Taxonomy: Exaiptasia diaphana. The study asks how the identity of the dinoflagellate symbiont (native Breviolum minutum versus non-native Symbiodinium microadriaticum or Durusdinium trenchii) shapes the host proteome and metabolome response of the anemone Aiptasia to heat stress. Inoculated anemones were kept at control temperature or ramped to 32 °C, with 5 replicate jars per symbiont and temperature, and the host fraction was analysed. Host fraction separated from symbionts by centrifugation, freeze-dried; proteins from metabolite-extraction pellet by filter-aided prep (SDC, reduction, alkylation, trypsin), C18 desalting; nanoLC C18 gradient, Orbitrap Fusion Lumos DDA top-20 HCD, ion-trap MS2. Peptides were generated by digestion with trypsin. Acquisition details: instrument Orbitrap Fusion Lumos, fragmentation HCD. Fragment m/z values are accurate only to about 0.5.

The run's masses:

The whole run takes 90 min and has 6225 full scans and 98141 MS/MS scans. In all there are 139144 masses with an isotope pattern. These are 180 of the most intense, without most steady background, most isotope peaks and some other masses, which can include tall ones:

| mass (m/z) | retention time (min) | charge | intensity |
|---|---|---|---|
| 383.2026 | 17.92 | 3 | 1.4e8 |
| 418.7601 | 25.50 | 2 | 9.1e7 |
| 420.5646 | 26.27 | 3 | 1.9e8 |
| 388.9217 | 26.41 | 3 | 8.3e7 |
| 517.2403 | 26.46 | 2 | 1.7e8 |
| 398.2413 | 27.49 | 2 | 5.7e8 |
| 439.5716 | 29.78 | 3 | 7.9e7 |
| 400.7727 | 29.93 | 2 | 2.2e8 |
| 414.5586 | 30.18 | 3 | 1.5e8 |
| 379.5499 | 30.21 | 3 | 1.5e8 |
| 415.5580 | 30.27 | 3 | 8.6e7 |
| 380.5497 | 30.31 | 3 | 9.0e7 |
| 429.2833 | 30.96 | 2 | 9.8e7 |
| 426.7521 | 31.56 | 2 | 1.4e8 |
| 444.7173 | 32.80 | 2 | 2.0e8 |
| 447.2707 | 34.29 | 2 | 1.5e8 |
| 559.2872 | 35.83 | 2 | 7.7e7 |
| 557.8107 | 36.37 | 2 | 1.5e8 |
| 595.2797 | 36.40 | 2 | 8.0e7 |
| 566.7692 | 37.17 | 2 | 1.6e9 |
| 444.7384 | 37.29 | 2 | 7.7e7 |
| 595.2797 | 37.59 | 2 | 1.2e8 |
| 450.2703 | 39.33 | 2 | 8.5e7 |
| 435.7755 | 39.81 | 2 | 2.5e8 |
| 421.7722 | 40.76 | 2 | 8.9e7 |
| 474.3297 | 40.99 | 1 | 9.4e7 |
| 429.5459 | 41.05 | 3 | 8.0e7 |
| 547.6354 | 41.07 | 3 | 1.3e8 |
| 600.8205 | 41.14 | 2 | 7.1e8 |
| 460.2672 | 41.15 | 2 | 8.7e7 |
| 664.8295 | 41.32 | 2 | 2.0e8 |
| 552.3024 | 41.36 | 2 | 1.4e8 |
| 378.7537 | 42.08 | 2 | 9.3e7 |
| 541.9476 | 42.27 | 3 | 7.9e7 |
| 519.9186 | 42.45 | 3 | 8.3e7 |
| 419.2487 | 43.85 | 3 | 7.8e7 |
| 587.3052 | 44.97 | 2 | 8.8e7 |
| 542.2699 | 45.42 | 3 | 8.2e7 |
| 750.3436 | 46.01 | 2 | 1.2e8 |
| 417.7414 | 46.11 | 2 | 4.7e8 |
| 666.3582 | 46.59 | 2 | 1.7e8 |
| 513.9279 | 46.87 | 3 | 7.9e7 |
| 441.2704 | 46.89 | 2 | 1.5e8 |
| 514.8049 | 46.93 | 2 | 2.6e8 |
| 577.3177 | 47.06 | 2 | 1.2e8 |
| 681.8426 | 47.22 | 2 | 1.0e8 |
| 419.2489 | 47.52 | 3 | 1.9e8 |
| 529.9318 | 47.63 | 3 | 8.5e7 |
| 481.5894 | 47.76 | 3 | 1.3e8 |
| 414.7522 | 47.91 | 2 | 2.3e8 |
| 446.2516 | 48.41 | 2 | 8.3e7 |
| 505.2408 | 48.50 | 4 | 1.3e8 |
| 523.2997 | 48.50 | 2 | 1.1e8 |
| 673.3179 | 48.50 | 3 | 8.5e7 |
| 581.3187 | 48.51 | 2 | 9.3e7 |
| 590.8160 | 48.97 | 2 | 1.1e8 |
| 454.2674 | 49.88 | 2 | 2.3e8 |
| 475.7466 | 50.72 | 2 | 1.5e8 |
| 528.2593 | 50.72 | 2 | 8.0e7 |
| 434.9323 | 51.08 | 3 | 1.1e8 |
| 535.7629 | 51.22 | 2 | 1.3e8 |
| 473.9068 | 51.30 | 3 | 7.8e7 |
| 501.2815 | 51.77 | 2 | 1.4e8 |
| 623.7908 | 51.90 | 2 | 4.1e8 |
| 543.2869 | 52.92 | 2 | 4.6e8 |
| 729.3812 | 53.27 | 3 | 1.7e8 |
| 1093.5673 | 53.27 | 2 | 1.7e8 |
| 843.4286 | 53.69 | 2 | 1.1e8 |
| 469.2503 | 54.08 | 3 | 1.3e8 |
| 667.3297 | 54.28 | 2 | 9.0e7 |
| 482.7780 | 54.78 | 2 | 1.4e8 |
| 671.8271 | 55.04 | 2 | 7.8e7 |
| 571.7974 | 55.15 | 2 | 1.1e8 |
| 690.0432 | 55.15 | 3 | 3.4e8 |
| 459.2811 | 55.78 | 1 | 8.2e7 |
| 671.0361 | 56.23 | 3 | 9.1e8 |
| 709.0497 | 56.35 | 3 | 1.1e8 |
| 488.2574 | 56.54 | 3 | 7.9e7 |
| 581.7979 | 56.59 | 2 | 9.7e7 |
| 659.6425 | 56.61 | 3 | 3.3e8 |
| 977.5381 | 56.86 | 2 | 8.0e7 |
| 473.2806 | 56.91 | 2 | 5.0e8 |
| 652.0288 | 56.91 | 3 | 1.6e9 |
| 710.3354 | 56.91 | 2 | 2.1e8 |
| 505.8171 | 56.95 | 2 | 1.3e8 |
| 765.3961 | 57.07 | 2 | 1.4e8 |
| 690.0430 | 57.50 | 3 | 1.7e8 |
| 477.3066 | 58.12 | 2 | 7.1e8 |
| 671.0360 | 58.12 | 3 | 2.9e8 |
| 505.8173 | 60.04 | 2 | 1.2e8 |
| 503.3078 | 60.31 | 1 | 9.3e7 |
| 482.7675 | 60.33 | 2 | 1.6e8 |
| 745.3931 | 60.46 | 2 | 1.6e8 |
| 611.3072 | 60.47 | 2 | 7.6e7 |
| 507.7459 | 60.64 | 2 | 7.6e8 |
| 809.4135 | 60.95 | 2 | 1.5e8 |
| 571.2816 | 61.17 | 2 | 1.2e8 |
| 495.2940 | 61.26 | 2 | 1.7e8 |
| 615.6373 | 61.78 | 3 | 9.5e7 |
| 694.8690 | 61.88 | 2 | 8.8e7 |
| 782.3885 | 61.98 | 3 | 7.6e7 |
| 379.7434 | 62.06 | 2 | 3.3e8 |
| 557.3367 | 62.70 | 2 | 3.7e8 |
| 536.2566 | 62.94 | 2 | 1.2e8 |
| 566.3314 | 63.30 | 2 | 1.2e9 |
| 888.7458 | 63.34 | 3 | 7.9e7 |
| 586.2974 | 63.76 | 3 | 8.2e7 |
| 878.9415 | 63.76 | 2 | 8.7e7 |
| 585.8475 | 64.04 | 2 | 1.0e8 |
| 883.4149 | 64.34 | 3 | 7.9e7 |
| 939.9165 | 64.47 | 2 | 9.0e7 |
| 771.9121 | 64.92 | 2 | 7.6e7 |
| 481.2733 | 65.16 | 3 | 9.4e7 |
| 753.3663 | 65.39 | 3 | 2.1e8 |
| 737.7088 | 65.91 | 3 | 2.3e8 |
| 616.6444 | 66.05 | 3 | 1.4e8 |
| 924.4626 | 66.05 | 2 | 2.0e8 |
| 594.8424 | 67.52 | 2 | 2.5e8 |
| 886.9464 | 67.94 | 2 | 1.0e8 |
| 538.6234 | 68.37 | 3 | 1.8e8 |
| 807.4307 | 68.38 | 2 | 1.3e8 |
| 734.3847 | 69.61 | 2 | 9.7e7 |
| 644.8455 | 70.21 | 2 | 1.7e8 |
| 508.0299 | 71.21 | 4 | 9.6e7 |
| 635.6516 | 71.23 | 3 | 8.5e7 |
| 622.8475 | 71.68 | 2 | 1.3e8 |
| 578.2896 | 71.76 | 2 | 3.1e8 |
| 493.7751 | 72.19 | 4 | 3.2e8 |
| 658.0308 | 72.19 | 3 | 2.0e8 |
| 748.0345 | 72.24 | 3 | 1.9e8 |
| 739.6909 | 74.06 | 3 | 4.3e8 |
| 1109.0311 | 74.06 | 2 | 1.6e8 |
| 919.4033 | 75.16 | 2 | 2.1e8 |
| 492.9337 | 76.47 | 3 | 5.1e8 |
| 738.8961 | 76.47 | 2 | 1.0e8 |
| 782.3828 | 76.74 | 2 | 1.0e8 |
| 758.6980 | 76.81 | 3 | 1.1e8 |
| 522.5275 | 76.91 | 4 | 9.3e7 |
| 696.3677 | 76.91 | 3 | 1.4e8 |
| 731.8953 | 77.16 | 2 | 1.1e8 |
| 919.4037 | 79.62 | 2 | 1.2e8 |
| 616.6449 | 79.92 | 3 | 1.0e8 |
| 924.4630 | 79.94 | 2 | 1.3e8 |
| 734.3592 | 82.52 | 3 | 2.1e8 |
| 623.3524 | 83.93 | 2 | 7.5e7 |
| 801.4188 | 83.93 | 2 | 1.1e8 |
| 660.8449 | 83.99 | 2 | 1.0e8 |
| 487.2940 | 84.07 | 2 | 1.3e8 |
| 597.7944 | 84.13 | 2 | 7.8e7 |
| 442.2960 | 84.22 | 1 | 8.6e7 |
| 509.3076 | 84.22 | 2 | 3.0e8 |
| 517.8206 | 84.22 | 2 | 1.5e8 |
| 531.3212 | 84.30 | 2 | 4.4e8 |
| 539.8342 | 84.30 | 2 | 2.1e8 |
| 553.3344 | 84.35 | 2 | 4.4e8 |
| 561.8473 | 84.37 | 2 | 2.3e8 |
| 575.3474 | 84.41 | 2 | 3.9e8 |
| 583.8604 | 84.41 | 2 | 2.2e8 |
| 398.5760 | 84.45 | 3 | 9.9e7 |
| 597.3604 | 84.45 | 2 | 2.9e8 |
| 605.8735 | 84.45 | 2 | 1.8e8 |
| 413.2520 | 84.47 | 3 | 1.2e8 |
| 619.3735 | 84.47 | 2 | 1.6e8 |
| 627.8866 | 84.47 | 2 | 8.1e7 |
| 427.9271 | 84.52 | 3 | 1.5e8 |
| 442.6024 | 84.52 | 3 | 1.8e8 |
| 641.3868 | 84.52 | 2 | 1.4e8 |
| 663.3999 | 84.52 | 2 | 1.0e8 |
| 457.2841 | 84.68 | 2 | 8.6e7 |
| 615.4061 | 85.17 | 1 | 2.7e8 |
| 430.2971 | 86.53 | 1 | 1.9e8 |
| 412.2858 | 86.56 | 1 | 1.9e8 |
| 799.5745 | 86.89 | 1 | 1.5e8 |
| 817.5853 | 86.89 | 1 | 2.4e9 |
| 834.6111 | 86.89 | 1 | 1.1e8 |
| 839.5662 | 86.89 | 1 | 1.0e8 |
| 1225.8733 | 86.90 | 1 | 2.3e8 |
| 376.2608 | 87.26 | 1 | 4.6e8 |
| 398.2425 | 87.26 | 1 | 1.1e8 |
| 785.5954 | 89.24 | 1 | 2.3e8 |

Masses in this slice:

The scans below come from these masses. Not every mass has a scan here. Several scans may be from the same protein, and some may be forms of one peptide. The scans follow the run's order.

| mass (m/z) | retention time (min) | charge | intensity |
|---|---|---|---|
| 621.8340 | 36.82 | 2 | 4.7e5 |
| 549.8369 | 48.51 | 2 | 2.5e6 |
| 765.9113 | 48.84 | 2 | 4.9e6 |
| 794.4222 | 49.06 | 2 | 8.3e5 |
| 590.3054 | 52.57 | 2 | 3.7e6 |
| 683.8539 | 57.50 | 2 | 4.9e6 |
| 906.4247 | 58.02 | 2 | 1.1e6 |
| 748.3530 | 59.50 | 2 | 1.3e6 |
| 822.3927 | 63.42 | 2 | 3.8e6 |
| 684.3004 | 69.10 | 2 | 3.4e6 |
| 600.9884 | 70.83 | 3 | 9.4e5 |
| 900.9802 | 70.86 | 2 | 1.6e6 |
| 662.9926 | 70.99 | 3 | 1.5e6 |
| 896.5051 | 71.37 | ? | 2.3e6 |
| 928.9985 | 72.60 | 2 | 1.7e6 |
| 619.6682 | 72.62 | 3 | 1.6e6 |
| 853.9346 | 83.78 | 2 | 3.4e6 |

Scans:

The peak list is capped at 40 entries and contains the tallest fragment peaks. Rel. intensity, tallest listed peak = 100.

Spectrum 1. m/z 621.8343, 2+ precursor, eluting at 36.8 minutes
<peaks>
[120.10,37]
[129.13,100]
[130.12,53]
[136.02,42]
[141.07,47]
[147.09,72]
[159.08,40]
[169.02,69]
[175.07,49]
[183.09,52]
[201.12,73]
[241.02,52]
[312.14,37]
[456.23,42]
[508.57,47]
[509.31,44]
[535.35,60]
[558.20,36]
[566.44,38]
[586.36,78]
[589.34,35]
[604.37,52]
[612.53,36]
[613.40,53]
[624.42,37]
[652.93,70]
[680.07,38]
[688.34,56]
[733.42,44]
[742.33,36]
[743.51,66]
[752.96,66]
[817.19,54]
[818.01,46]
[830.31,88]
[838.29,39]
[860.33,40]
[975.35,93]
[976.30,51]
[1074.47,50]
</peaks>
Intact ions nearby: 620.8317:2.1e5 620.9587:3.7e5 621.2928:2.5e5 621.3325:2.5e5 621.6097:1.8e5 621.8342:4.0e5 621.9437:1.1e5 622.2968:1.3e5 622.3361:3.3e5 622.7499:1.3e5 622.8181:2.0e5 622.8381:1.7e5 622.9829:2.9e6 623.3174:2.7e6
Putative peptide: APVDSESTPLVK
Confidence in the match: high
Source protein: Lysosomal dipeptide transporter MFSD1 (A0A913X6J0)
Fragment ions: 141.07 = a2, 147.09 = y1, 169.02 = b2, 456.23 = y4, 586.36 = y11(2+), 612.53 = precursor-H2O(2+), 860.33 = y8, 975.35 = y9, 976.30 = y9+i, 1074.47 = y10

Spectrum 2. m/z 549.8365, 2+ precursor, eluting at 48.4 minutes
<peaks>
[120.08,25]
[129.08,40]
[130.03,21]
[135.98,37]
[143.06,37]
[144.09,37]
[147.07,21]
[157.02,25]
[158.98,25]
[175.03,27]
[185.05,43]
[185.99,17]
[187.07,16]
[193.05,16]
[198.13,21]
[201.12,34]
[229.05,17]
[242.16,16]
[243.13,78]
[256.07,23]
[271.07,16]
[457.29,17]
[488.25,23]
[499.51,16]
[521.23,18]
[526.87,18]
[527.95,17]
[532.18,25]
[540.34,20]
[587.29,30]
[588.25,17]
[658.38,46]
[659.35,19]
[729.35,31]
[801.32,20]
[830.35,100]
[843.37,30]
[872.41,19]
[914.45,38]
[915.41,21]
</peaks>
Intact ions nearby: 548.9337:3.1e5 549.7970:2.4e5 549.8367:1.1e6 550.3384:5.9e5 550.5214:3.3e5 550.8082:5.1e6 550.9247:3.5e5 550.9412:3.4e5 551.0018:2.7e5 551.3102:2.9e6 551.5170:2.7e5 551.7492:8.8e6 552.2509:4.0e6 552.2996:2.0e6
Putative peptide: LAANAAVTVLR
Confidence in the match: high
Source protein: T-complex protein 1 subunit theta (A0A913XV80)
Fragment ions: 157.02 = a2 or y1-H2O, 175.03 = y1, 185.05 = b2, 256.07 = b3, 271.07 = y2-NH3, 488.25 = y4, 587.29 = y5, 658.38 = y6, 659.35 = y6+i, 729.35 = y7, 843.37 = y8, 914.45 = y9, 915.41 = y9+i

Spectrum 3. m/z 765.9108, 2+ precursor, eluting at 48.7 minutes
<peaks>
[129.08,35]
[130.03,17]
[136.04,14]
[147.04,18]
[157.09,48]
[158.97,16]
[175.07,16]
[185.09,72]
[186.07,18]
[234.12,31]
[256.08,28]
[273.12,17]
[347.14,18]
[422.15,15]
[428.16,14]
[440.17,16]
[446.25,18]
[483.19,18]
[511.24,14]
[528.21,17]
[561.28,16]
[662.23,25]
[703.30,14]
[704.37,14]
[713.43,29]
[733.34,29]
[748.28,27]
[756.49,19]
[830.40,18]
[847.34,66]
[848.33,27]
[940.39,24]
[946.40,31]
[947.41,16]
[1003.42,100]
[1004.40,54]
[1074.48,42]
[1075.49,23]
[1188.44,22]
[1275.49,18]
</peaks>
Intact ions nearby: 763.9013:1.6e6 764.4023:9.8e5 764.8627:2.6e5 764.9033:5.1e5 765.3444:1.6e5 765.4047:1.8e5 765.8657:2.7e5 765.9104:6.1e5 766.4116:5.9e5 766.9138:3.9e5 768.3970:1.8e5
Putative peptide: ALASNAGVNATDVISK
Confidence in the match: high
Source protein: T-complex protein 1 subunit theta (A0A913XV80)
Fragment ions: 129.08 = y1-H2O, 147.04 = y1, 157.09 = a2, 185.09 = b2, 234.12 = y2, 256.08 = b3, 347.14 = y3, 428.16 = y4-H2O, 440.17 = b5-NH3, 446.25 = y4, 511.24 = b6-NH3, 528.21 = b6, 561.28 = y5, 662.23 = y6, 733.34 = y7, 830.40 = y8-NH3, 847.34 = y8, 848.33 = y8+i, 946.40 = y9, 947.41 = y9+i, 1003.42 = y10, 1004.40 = y10+i, 1074.48 = y11, 1075.49 = y11+i, 1188.44 = y12, 1275.49 = y13

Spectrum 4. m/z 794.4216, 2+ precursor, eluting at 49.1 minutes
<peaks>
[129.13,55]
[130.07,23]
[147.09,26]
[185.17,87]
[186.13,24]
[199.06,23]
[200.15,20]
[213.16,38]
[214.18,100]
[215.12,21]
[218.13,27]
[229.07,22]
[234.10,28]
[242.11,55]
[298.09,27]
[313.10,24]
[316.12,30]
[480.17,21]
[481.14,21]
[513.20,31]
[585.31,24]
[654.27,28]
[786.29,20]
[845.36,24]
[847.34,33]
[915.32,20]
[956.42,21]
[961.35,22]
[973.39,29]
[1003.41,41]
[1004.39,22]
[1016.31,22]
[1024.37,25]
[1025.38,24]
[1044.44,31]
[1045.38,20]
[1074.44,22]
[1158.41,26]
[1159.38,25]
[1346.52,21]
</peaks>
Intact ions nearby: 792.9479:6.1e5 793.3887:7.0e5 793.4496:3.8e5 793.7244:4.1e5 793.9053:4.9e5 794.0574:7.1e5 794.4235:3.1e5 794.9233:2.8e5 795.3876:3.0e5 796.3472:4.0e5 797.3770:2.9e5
Relative to scan 3, the neutral mass is about 57.02 Da heavier. Shared peaks include scan 3's y1, y2, y8, y10 and y11. Moved by the same mass: that scan's b2 to 242.11, b3 to 313.10, b6 to 585.31.
Putative peptide: [Carbamidomethyl]-ALASNAGVNATDVISK
Confidence in the match: medium
Source protein: T-complex protein 1 subunit theta (A0A913XV80), if the peptide is right
Fragment ions: 129.13 = b1, 147.09 = y1, 214.18 = a2, 234.10 = y2, 242.11 = b2, 313.10 = b3, 585.31 = b6, 847.34 = y8, 1003.41 = y10, 1004.39 = y10+i, 1074.44 = y11, 1346.52 = y14

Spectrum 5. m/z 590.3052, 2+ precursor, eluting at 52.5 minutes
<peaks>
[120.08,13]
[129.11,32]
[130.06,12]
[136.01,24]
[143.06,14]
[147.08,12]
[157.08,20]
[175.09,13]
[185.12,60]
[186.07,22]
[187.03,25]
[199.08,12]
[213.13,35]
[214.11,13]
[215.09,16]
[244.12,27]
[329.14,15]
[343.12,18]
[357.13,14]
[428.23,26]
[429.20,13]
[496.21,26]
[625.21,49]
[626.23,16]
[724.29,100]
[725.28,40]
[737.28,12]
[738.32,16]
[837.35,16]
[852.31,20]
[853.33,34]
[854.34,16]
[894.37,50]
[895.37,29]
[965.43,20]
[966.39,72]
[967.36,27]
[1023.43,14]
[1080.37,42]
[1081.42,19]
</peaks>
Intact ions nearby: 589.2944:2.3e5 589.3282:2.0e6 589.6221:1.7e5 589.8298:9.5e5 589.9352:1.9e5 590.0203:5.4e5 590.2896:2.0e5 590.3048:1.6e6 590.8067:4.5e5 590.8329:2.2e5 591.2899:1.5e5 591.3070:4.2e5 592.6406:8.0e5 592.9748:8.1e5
Putative peptide: VGEGIVEFSSR
Confidence in the match: high
Source protein: RRM domain-containing protein (A0A913WV38)
Fragment ions: 120.08 = F immonium, 129.11 = a2, 157.08 = b2 or y1-H2O, 175.09 = y1, 244.12 = y2-H2O, 343.12 = b4, 428.23 = a5, 496.21 = y4, 625.21 = y5, 626.23 = y5+i, 724.29 = y6, 725.28 = y6+i, 837.35 = y7, 894.37 = y8, 895.37 = y8+i, 1023.43 = y9, 1080.37 = y10, 1081.42 = y10+i

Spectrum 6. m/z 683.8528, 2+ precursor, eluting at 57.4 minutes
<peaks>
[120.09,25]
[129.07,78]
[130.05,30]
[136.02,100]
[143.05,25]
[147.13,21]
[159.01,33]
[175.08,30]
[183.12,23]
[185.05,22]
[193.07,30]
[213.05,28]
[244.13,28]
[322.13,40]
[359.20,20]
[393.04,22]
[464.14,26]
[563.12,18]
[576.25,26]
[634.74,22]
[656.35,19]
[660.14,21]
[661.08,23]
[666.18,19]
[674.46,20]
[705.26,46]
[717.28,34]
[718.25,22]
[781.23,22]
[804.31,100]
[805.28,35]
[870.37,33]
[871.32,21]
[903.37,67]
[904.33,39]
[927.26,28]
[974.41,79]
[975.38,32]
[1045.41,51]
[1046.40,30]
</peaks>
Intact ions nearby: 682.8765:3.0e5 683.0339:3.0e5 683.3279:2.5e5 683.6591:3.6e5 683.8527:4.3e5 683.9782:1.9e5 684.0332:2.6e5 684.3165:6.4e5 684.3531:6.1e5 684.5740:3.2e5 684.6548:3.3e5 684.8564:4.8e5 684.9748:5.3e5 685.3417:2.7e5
Putative peptide: TGYAAVVENLSSR
Confidence in the match: high
Source protein: RRM domain-containing protein (A0A913WV38)
Fragment ions: 136.02 = Y immonium, 159.01 = b2, 175.08 = y1, 244.13 = y2-H2O, 322.13 = b3, 393.04 = b4, 464.14 = b5, 563.12 = b6, 576.25 = y5, 705.26 = y6, 804.31 = y7, 805.28 = y7+i, 903.37 = y8, 904.33 = y8+i, 974.41 = y9, 975.38 = y9+i, 1045.41 = y10, 1046.40 = y10+i

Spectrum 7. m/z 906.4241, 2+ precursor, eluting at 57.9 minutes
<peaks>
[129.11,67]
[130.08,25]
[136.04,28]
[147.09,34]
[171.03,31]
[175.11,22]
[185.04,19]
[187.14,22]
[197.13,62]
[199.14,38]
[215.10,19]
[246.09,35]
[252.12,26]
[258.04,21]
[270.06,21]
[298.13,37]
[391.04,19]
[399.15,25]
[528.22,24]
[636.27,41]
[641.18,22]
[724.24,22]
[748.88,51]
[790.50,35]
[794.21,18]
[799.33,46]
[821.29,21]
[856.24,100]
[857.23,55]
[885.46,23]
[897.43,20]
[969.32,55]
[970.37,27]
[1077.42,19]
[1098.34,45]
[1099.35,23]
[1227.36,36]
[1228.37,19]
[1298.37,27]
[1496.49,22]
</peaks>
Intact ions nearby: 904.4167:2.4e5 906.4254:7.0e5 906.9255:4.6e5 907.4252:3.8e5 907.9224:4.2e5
Putative peptide: ITTPTAEELGYC[Carbamidomethyl]DDVK
Confidence in the match: high
Source protein: T-complex protein 1 subunit theta (A0A913XV80)
Fragment ions: 129.11 = y1-H2O, 136.04 = Y immonium, 147.09 = y1, 187.14 = a2, 197.13 = b2-H2O, 215.10 = b2, 246.09 = y2, 298.13 = b3-H2O, 636.27 = y5, 748.88 = y13(2+), 799.33 = y6 or y14(2+), 856.24 = y7, 857.23 = y7+i, 897.43 = precursor-H2O(2+), 969.32 = y8, 970.37 = y8+i, 1098.34 = y9, 1099.35 = y9+i, 1227.36 = y10, 1228.37 = y10+i, 1298.37 = y11, 1496.49 = y13

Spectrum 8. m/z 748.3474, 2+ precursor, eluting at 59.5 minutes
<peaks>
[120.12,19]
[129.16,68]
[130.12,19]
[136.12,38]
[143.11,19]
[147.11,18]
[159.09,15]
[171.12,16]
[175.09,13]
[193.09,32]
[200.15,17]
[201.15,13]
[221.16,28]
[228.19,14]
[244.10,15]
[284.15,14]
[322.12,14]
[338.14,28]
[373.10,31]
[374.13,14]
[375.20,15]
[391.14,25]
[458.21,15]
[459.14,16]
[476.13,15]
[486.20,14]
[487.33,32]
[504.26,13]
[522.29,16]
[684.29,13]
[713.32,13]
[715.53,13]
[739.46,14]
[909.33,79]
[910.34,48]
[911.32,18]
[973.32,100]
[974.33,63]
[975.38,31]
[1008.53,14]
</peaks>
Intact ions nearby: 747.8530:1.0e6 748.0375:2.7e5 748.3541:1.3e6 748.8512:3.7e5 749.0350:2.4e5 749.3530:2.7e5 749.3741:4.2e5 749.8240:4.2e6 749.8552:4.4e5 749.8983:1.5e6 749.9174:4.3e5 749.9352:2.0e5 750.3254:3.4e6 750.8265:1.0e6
Putative peptide: KGYGFVEFDDYR
Confidence in the match: fairly high
Source protein: RRM domain-containing protein (A0A913WV38)
Fragment ions: 120.12 = F immonium, 136.12 = Y immonium, 175.09 = y1, 338.14 = y2, 522.29 = b9(2+), 684.29 = y11(2+), 715.53 = y5, 739.46 = precursor-H2O(2+)

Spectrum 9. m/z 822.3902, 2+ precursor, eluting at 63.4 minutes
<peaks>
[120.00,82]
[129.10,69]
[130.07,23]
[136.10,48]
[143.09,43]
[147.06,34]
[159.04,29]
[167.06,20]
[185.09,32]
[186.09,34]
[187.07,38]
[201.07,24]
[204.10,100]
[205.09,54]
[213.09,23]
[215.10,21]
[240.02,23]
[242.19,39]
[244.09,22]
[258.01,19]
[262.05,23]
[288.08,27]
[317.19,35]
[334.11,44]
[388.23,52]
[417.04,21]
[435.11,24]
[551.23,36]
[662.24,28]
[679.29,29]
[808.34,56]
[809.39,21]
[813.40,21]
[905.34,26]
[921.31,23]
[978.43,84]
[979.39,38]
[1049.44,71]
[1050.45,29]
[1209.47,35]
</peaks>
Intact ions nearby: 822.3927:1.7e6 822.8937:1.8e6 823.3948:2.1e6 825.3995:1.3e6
Putative peptide: FGETC[Carbamidomethyl]AGLEQYAIGK
Confidence in the match: high
Source protein: T-complex protein 1 subunit theta (A0A913XV80)
Fragment ions: 129.10 = y1-H2O, 136.10 = Y immonium, 147.06 = y1, 186.09 = y2-H2O, 187.07 = b2-H2O, 204.10 = y2, 317.19 = y3, 334.11 = b3, 388.23 = y4, 417.04 = b4-H2O, 435.11 = b4, 551.23 = y5, 662.24 = y6-NH3, 679.29 = y6, 808.34 = y7, 809.39 = y7+i, 813.40 = precursor-H2O(2+), 921.31 = y8, 978.43 = y9, 979.39 = y9+i, 1049.44 = y10, 1050.45 = y10+i, 1209.47 = y11

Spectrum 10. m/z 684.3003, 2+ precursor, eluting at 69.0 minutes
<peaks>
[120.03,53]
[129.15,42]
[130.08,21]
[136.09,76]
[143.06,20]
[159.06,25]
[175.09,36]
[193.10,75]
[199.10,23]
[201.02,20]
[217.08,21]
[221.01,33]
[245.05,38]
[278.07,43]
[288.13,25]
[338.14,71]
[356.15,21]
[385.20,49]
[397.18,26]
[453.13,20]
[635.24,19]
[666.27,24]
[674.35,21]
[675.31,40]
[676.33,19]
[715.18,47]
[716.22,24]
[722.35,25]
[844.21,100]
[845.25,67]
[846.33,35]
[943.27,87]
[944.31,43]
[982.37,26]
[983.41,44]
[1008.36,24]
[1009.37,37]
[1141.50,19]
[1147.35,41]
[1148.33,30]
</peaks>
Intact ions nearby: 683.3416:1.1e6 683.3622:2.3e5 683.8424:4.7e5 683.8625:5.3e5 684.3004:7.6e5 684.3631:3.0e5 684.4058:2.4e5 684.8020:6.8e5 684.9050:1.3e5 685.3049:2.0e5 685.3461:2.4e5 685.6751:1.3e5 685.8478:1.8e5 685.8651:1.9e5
Against scan 8, the neutral mass is about 128.09 Da lighter. Shared peaks include scan 8's y1, y2 and y5.
Putative peptide: GYGFVEFDDYR
Confidence in the match: high
Source protein: RRM domain-containing protein (A0A913WV38)
Fragment ions: 120.03 = F immonium, 136.09 = Y immonium, 175.09 = y1, 193.10 = a2, 221.01 = b2, 278.07 = b3, 338.14 = y2, 397.18 = a4, 453.13 = y3, 635.24 = b6-H2O, 675.31 = precursor-H2O(2+), 715.18 = y5, 716.22 = y5+i, 844.21 = y6, 845.25 = y6+i, 943.27 = y7, 944.31 = y7+i, 1147.35 = y9, 1148.33 = y9+i

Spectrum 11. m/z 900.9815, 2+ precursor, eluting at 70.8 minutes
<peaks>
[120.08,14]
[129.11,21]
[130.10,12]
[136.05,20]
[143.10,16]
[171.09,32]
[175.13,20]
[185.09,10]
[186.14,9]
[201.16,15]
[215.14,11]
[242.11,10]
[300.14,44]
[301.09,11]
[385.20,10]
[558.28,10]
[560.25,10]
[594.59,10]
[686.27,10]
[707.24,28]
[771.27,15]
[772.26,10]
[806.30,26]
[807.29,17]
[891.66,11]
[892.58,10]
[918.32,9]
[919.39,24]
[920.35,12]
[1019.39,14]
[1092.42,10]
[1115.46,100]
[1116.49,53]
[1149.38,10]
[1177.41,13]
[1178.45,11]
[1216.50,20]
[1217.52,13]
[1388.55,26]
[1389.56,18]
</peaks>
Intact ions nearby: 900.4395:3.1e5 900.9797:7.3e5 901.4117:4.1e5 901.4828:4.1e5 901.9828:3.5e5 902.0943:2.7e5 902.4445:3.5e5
Putative peptide: VAEIGDTPVIVFQQER
Confidence in the match: high
Source protein: T-complex protein 1 subunit theta (A0A913XV80)
Fragment ions: 120.08 = F immonium, 143.10 = a2, 171.09 = b2, 175.13 = y1, 300.14 = b3, 385.20 = a4, 558.28 = y9(2+), 560.25 = y4, 686.27 = b7, 707.24 = y5, 806.30 = y6, 807.29 = y6+i, 891.66 = precursor-H2O(2+), 919.39 = y7, 920.35 = y7+i, 1115.46 = y9, 1116.49 = y9+i, 1216.50 = y10, 1217.52 = y10+i, 1388.55 = y12, 1389.56 = y12+i

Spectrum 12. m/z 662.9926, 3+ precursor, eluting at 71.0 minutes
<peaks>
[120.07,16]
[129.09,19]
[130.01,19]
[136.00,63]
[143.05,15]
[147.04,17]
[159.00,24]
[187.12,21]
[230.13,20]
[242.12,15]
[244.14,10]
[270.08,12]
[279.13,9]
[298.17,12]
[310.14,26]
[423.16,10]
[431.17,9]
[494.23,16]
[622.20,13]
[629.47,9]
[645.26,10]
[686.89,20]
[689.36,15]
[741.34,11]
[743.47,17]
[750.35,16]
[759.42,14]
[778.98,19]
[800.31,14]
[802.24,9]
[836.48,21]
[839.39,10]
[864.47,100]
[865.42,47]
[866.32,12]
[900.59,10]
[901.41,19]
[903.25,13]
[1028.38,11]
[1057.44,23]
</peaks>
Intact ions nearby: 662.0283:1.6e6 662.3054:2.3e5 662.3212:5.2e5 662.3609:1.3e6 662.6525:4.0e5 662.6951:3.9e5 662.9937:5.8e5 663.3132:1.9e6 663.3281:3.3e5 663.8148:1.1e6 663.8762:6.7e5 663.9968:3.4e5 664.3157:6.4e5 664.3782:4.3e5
Putative peptide: DAEDAIDELNGKELLGER
Confidence in the match: fairly high
Source protein: RRM domain-containing protein (A0A913WV38)
Fragment ions: 159.00 = a2, 187.12 = b2, 298.17 = b3-H2O, 431.17 = b4, 629.47 = y11(2+), 686.89 = y12(2+), 743.47 = y13(2+), 778.98 = y14(2+), 836.48 = y15(2+), 901.41 = y8

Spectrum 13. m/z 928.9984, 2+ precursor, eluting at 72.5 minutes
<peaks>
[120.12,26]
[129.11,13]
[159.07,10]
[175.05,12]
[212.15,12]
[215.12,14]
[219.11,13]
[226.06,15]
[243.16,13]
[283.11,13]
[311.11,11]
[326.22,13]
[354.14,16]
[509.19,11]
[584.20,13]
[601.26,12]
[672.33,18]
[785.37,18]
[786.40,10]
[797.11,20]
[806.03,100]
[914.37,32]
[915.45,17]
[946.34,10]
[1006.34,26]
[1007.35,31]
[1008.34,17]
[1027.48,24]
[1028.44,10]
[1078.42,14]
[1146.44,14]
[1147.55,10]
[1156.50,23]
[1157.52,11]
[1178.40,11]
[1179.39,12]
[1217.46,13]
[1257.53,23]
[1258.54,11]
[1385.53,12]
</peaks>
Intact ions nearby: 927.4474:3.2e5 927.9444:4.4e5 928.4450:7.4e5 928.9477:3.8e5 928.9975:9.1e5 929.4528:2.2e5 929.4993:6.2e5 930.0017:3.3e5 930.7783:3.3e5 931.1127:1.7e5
Putative peptide: FVPGAGATEIELANQIAR
Confidence in the match: high
Source protein: T-complex protein 1 subunit theta (A0A913XV80)
Fragment ions: 175.05 = y1, 219.11 = a2, 326.22 = b3-H2O, 584.20 = y5-NH3, 601.26 = y5, 672.33 = y6, 785.37 = y7, 786.40 = y7+i, 806.03 = y16(2+), 914.37 = y8, 915.45 = y8+i, 1027.48 = y9, 1028.44 = y9+i, 1156.50 = y10, 1157.52 = y10+i, 1257.53 = y11, 1258.54 = y11+i, 1385.53 = y13

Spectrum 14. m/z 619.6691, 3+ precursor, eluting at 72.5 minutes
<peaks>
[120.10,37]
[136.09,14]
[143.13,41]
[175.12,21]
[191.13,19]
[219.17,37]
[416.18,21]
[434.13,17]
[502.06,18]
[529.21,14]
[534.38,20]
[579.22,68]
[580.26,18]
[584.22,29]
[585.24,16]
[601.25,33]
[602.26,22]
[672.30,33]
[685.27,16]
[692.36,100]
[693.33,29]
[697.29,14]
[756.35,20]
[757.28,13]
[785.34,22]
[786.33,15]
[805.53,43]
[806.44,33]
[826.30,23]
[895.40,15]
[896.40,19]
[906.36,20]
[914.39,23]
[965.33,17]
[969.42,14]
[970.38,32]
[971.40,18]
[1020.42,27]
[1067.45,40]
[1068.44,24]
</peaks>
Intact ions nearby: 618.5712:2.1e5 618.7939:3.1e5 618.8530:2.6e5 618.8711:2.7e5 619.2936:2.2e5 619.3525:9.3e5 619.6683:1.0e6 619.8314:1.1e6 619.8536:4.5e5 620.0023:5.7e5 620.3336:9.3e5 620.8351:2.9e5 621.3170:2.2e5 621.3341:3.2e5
The same neutral mass as scan 13, at another charge and at about the same time. Shared peaks include that scan's y1, y5, y6, y7 and y8.
Putative peptide: FVPGAGATEIELANQIAR
Confidence in the match: high
Source protein: T-complex protein 1 subunit theta (A0A913XV80)
Fragment ions: 120.10 = F immonium, 175.12 = y1, 219.17 = a2, 416.18 = b9(2+), 529.21 = b6, 579.22 = y10(2+), 584.22 = y5-NH3 or b12-H2O(2+), 601.25 = y5, 672.30 = y6, 785.34 = y7, 896.40 = y8-H2O, 914.39 = y8

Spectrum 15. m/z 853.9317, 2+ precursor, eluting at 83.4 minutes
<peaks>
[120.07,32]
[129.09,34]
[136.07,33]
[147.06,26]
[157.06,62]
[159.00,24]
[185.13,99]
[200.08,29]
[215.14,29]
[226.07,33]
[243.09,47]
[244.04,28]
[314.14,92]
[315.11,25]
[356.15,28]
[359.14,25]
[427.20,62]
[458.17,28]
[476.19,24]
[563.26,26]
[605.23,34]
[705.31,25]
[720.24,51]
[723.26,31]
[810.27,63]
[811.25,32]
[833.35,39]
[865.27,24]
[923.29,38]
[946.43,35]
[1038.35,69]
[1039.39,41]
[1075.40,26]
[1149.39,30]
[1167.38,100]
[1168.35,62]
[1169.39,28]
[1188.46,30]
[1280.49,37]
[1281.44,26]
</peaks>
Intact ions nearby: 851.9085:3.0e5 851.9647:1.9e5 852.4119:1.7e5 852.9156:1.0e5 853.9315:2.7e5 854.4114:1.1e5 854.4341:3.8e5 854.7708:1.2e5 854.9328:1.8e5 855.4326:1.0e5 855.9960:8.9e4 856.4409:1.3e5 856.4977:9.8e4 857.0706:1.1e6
Putative peptide: ALELLEDLSC[Carbamidomethyl]SSLEK
Confidence in the match: high
Source protein: T-complex protein 1 subunit theta (A0A913XV80)
Fragment ions: 129.09 = y1-H2O, 147.06 = y1, 157.06 = a2, 185.13 = b2, 314.14 = b3, 427.20 = b4, 458.17 = y4-H2O, 476.19 = y4, 563.26 = y5, 705.31 = y6-H2O, 723.26 = y6, 810.27 = y7, 811.25 = y7+i, 923.29 = y8, 1038.35 = y9, 1039.39 = y9+i, 1149.39 = y10-H2O, 1167.38 = y10, 1168.35 = y10+i, 1280.49 = y11, 1281.44 = y11+i

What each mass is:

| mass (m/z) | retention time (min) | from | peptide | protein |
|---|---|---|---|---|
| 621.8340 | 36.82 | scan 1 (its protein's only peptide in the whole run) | APVDSESTPLVK | Lysosomal dipeptide transporter MFSD1 (A0A913X6J0) (rests on one peptide) |
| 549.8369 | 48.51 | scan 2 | LAANAAVTVLR | T-complex protein 1 subunit theta (A0A913XV80) |
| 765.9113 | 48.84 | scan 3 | ALASNAGVNATDVISK | T-complex protein 1 subunit theta (A0A913XV80) |
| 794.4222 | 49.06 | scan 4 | [Carbamidomethyl]-ALASNAGVNATDVISK (uncertain) | T-complex protein 1 subunit theta (A0A913XV80), if the peptide is right |
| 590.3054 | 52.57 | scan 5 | VGEGIVEFSSR | RRM domain-containing protein (A0A913WV38) |
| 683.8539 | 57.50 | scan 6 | TGYAAVVENLSSR | RRM domain-containing protein (A0A913WV38) |
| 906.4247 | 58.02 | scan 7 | ITTPTAEELGYC[Carbamidomethyl]DDVK | T-complex protein 1 subunit theta (A0A913XV80) |
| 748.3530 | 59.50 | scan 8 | KGYGFVEFDDYR | RRM domain-containing protein (A0A913WV38) |
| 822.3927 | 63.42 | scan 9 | FGETC[Carbamidomethyl]AGLEQYAIGK | T-complex protein 1 subunit theta (A0A913XV80) |
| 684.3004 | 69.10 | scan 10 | GYGFVEFDDYR | RRM domain-containing protein (A0A913WV38) |
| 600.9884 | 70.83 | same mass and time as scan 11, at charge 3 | VAEIGDTPVIVFQQER | T-complex protein 1 subunit theta (A0A913XV80) |
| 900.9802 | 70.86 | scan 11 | VAEIGDTPVIVFQQER | T-complex protein 1 subunit theta (A0A913XV80) |
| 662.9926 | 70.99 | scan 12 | DAEDAIDELNGKELLGER | RRM domain-containing protein (A0A913WV38) |
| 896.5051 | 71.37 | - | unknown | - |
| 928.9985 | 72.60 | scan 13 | FVPGAGATEIELANQIAR | T-complex protein 1 subunit theta (A0A913XV80) |
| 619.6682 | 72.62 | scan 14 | FVPGAGATEIELANQIAR | T-complex protein 1 subunit theta (A0A913XV80) |
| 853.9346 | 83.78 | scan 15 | ALELLEDLSC[Carbamidomethyl]SSLEK | T-complex protein 1 subunit theta (A0A913XV80) |

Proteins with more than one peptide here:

- Scans 2, 3, 7, 9, 11, 13, 14 and 15: 7 peptides of T-complex protein 1 subunit theta (A0A913XV80). These scans cover residues 139-153, 313-344, 385-417, 428-443 and 483-493 of its 517 residues. Scan 4 may belong here too.
- Scans 5, 6, 8, 10 and 12: 5 peptides of RRM domain-containing protein (A0A913WV38). These scans cover residues 35-64, 120-132 and 158-168 of its 271 residues.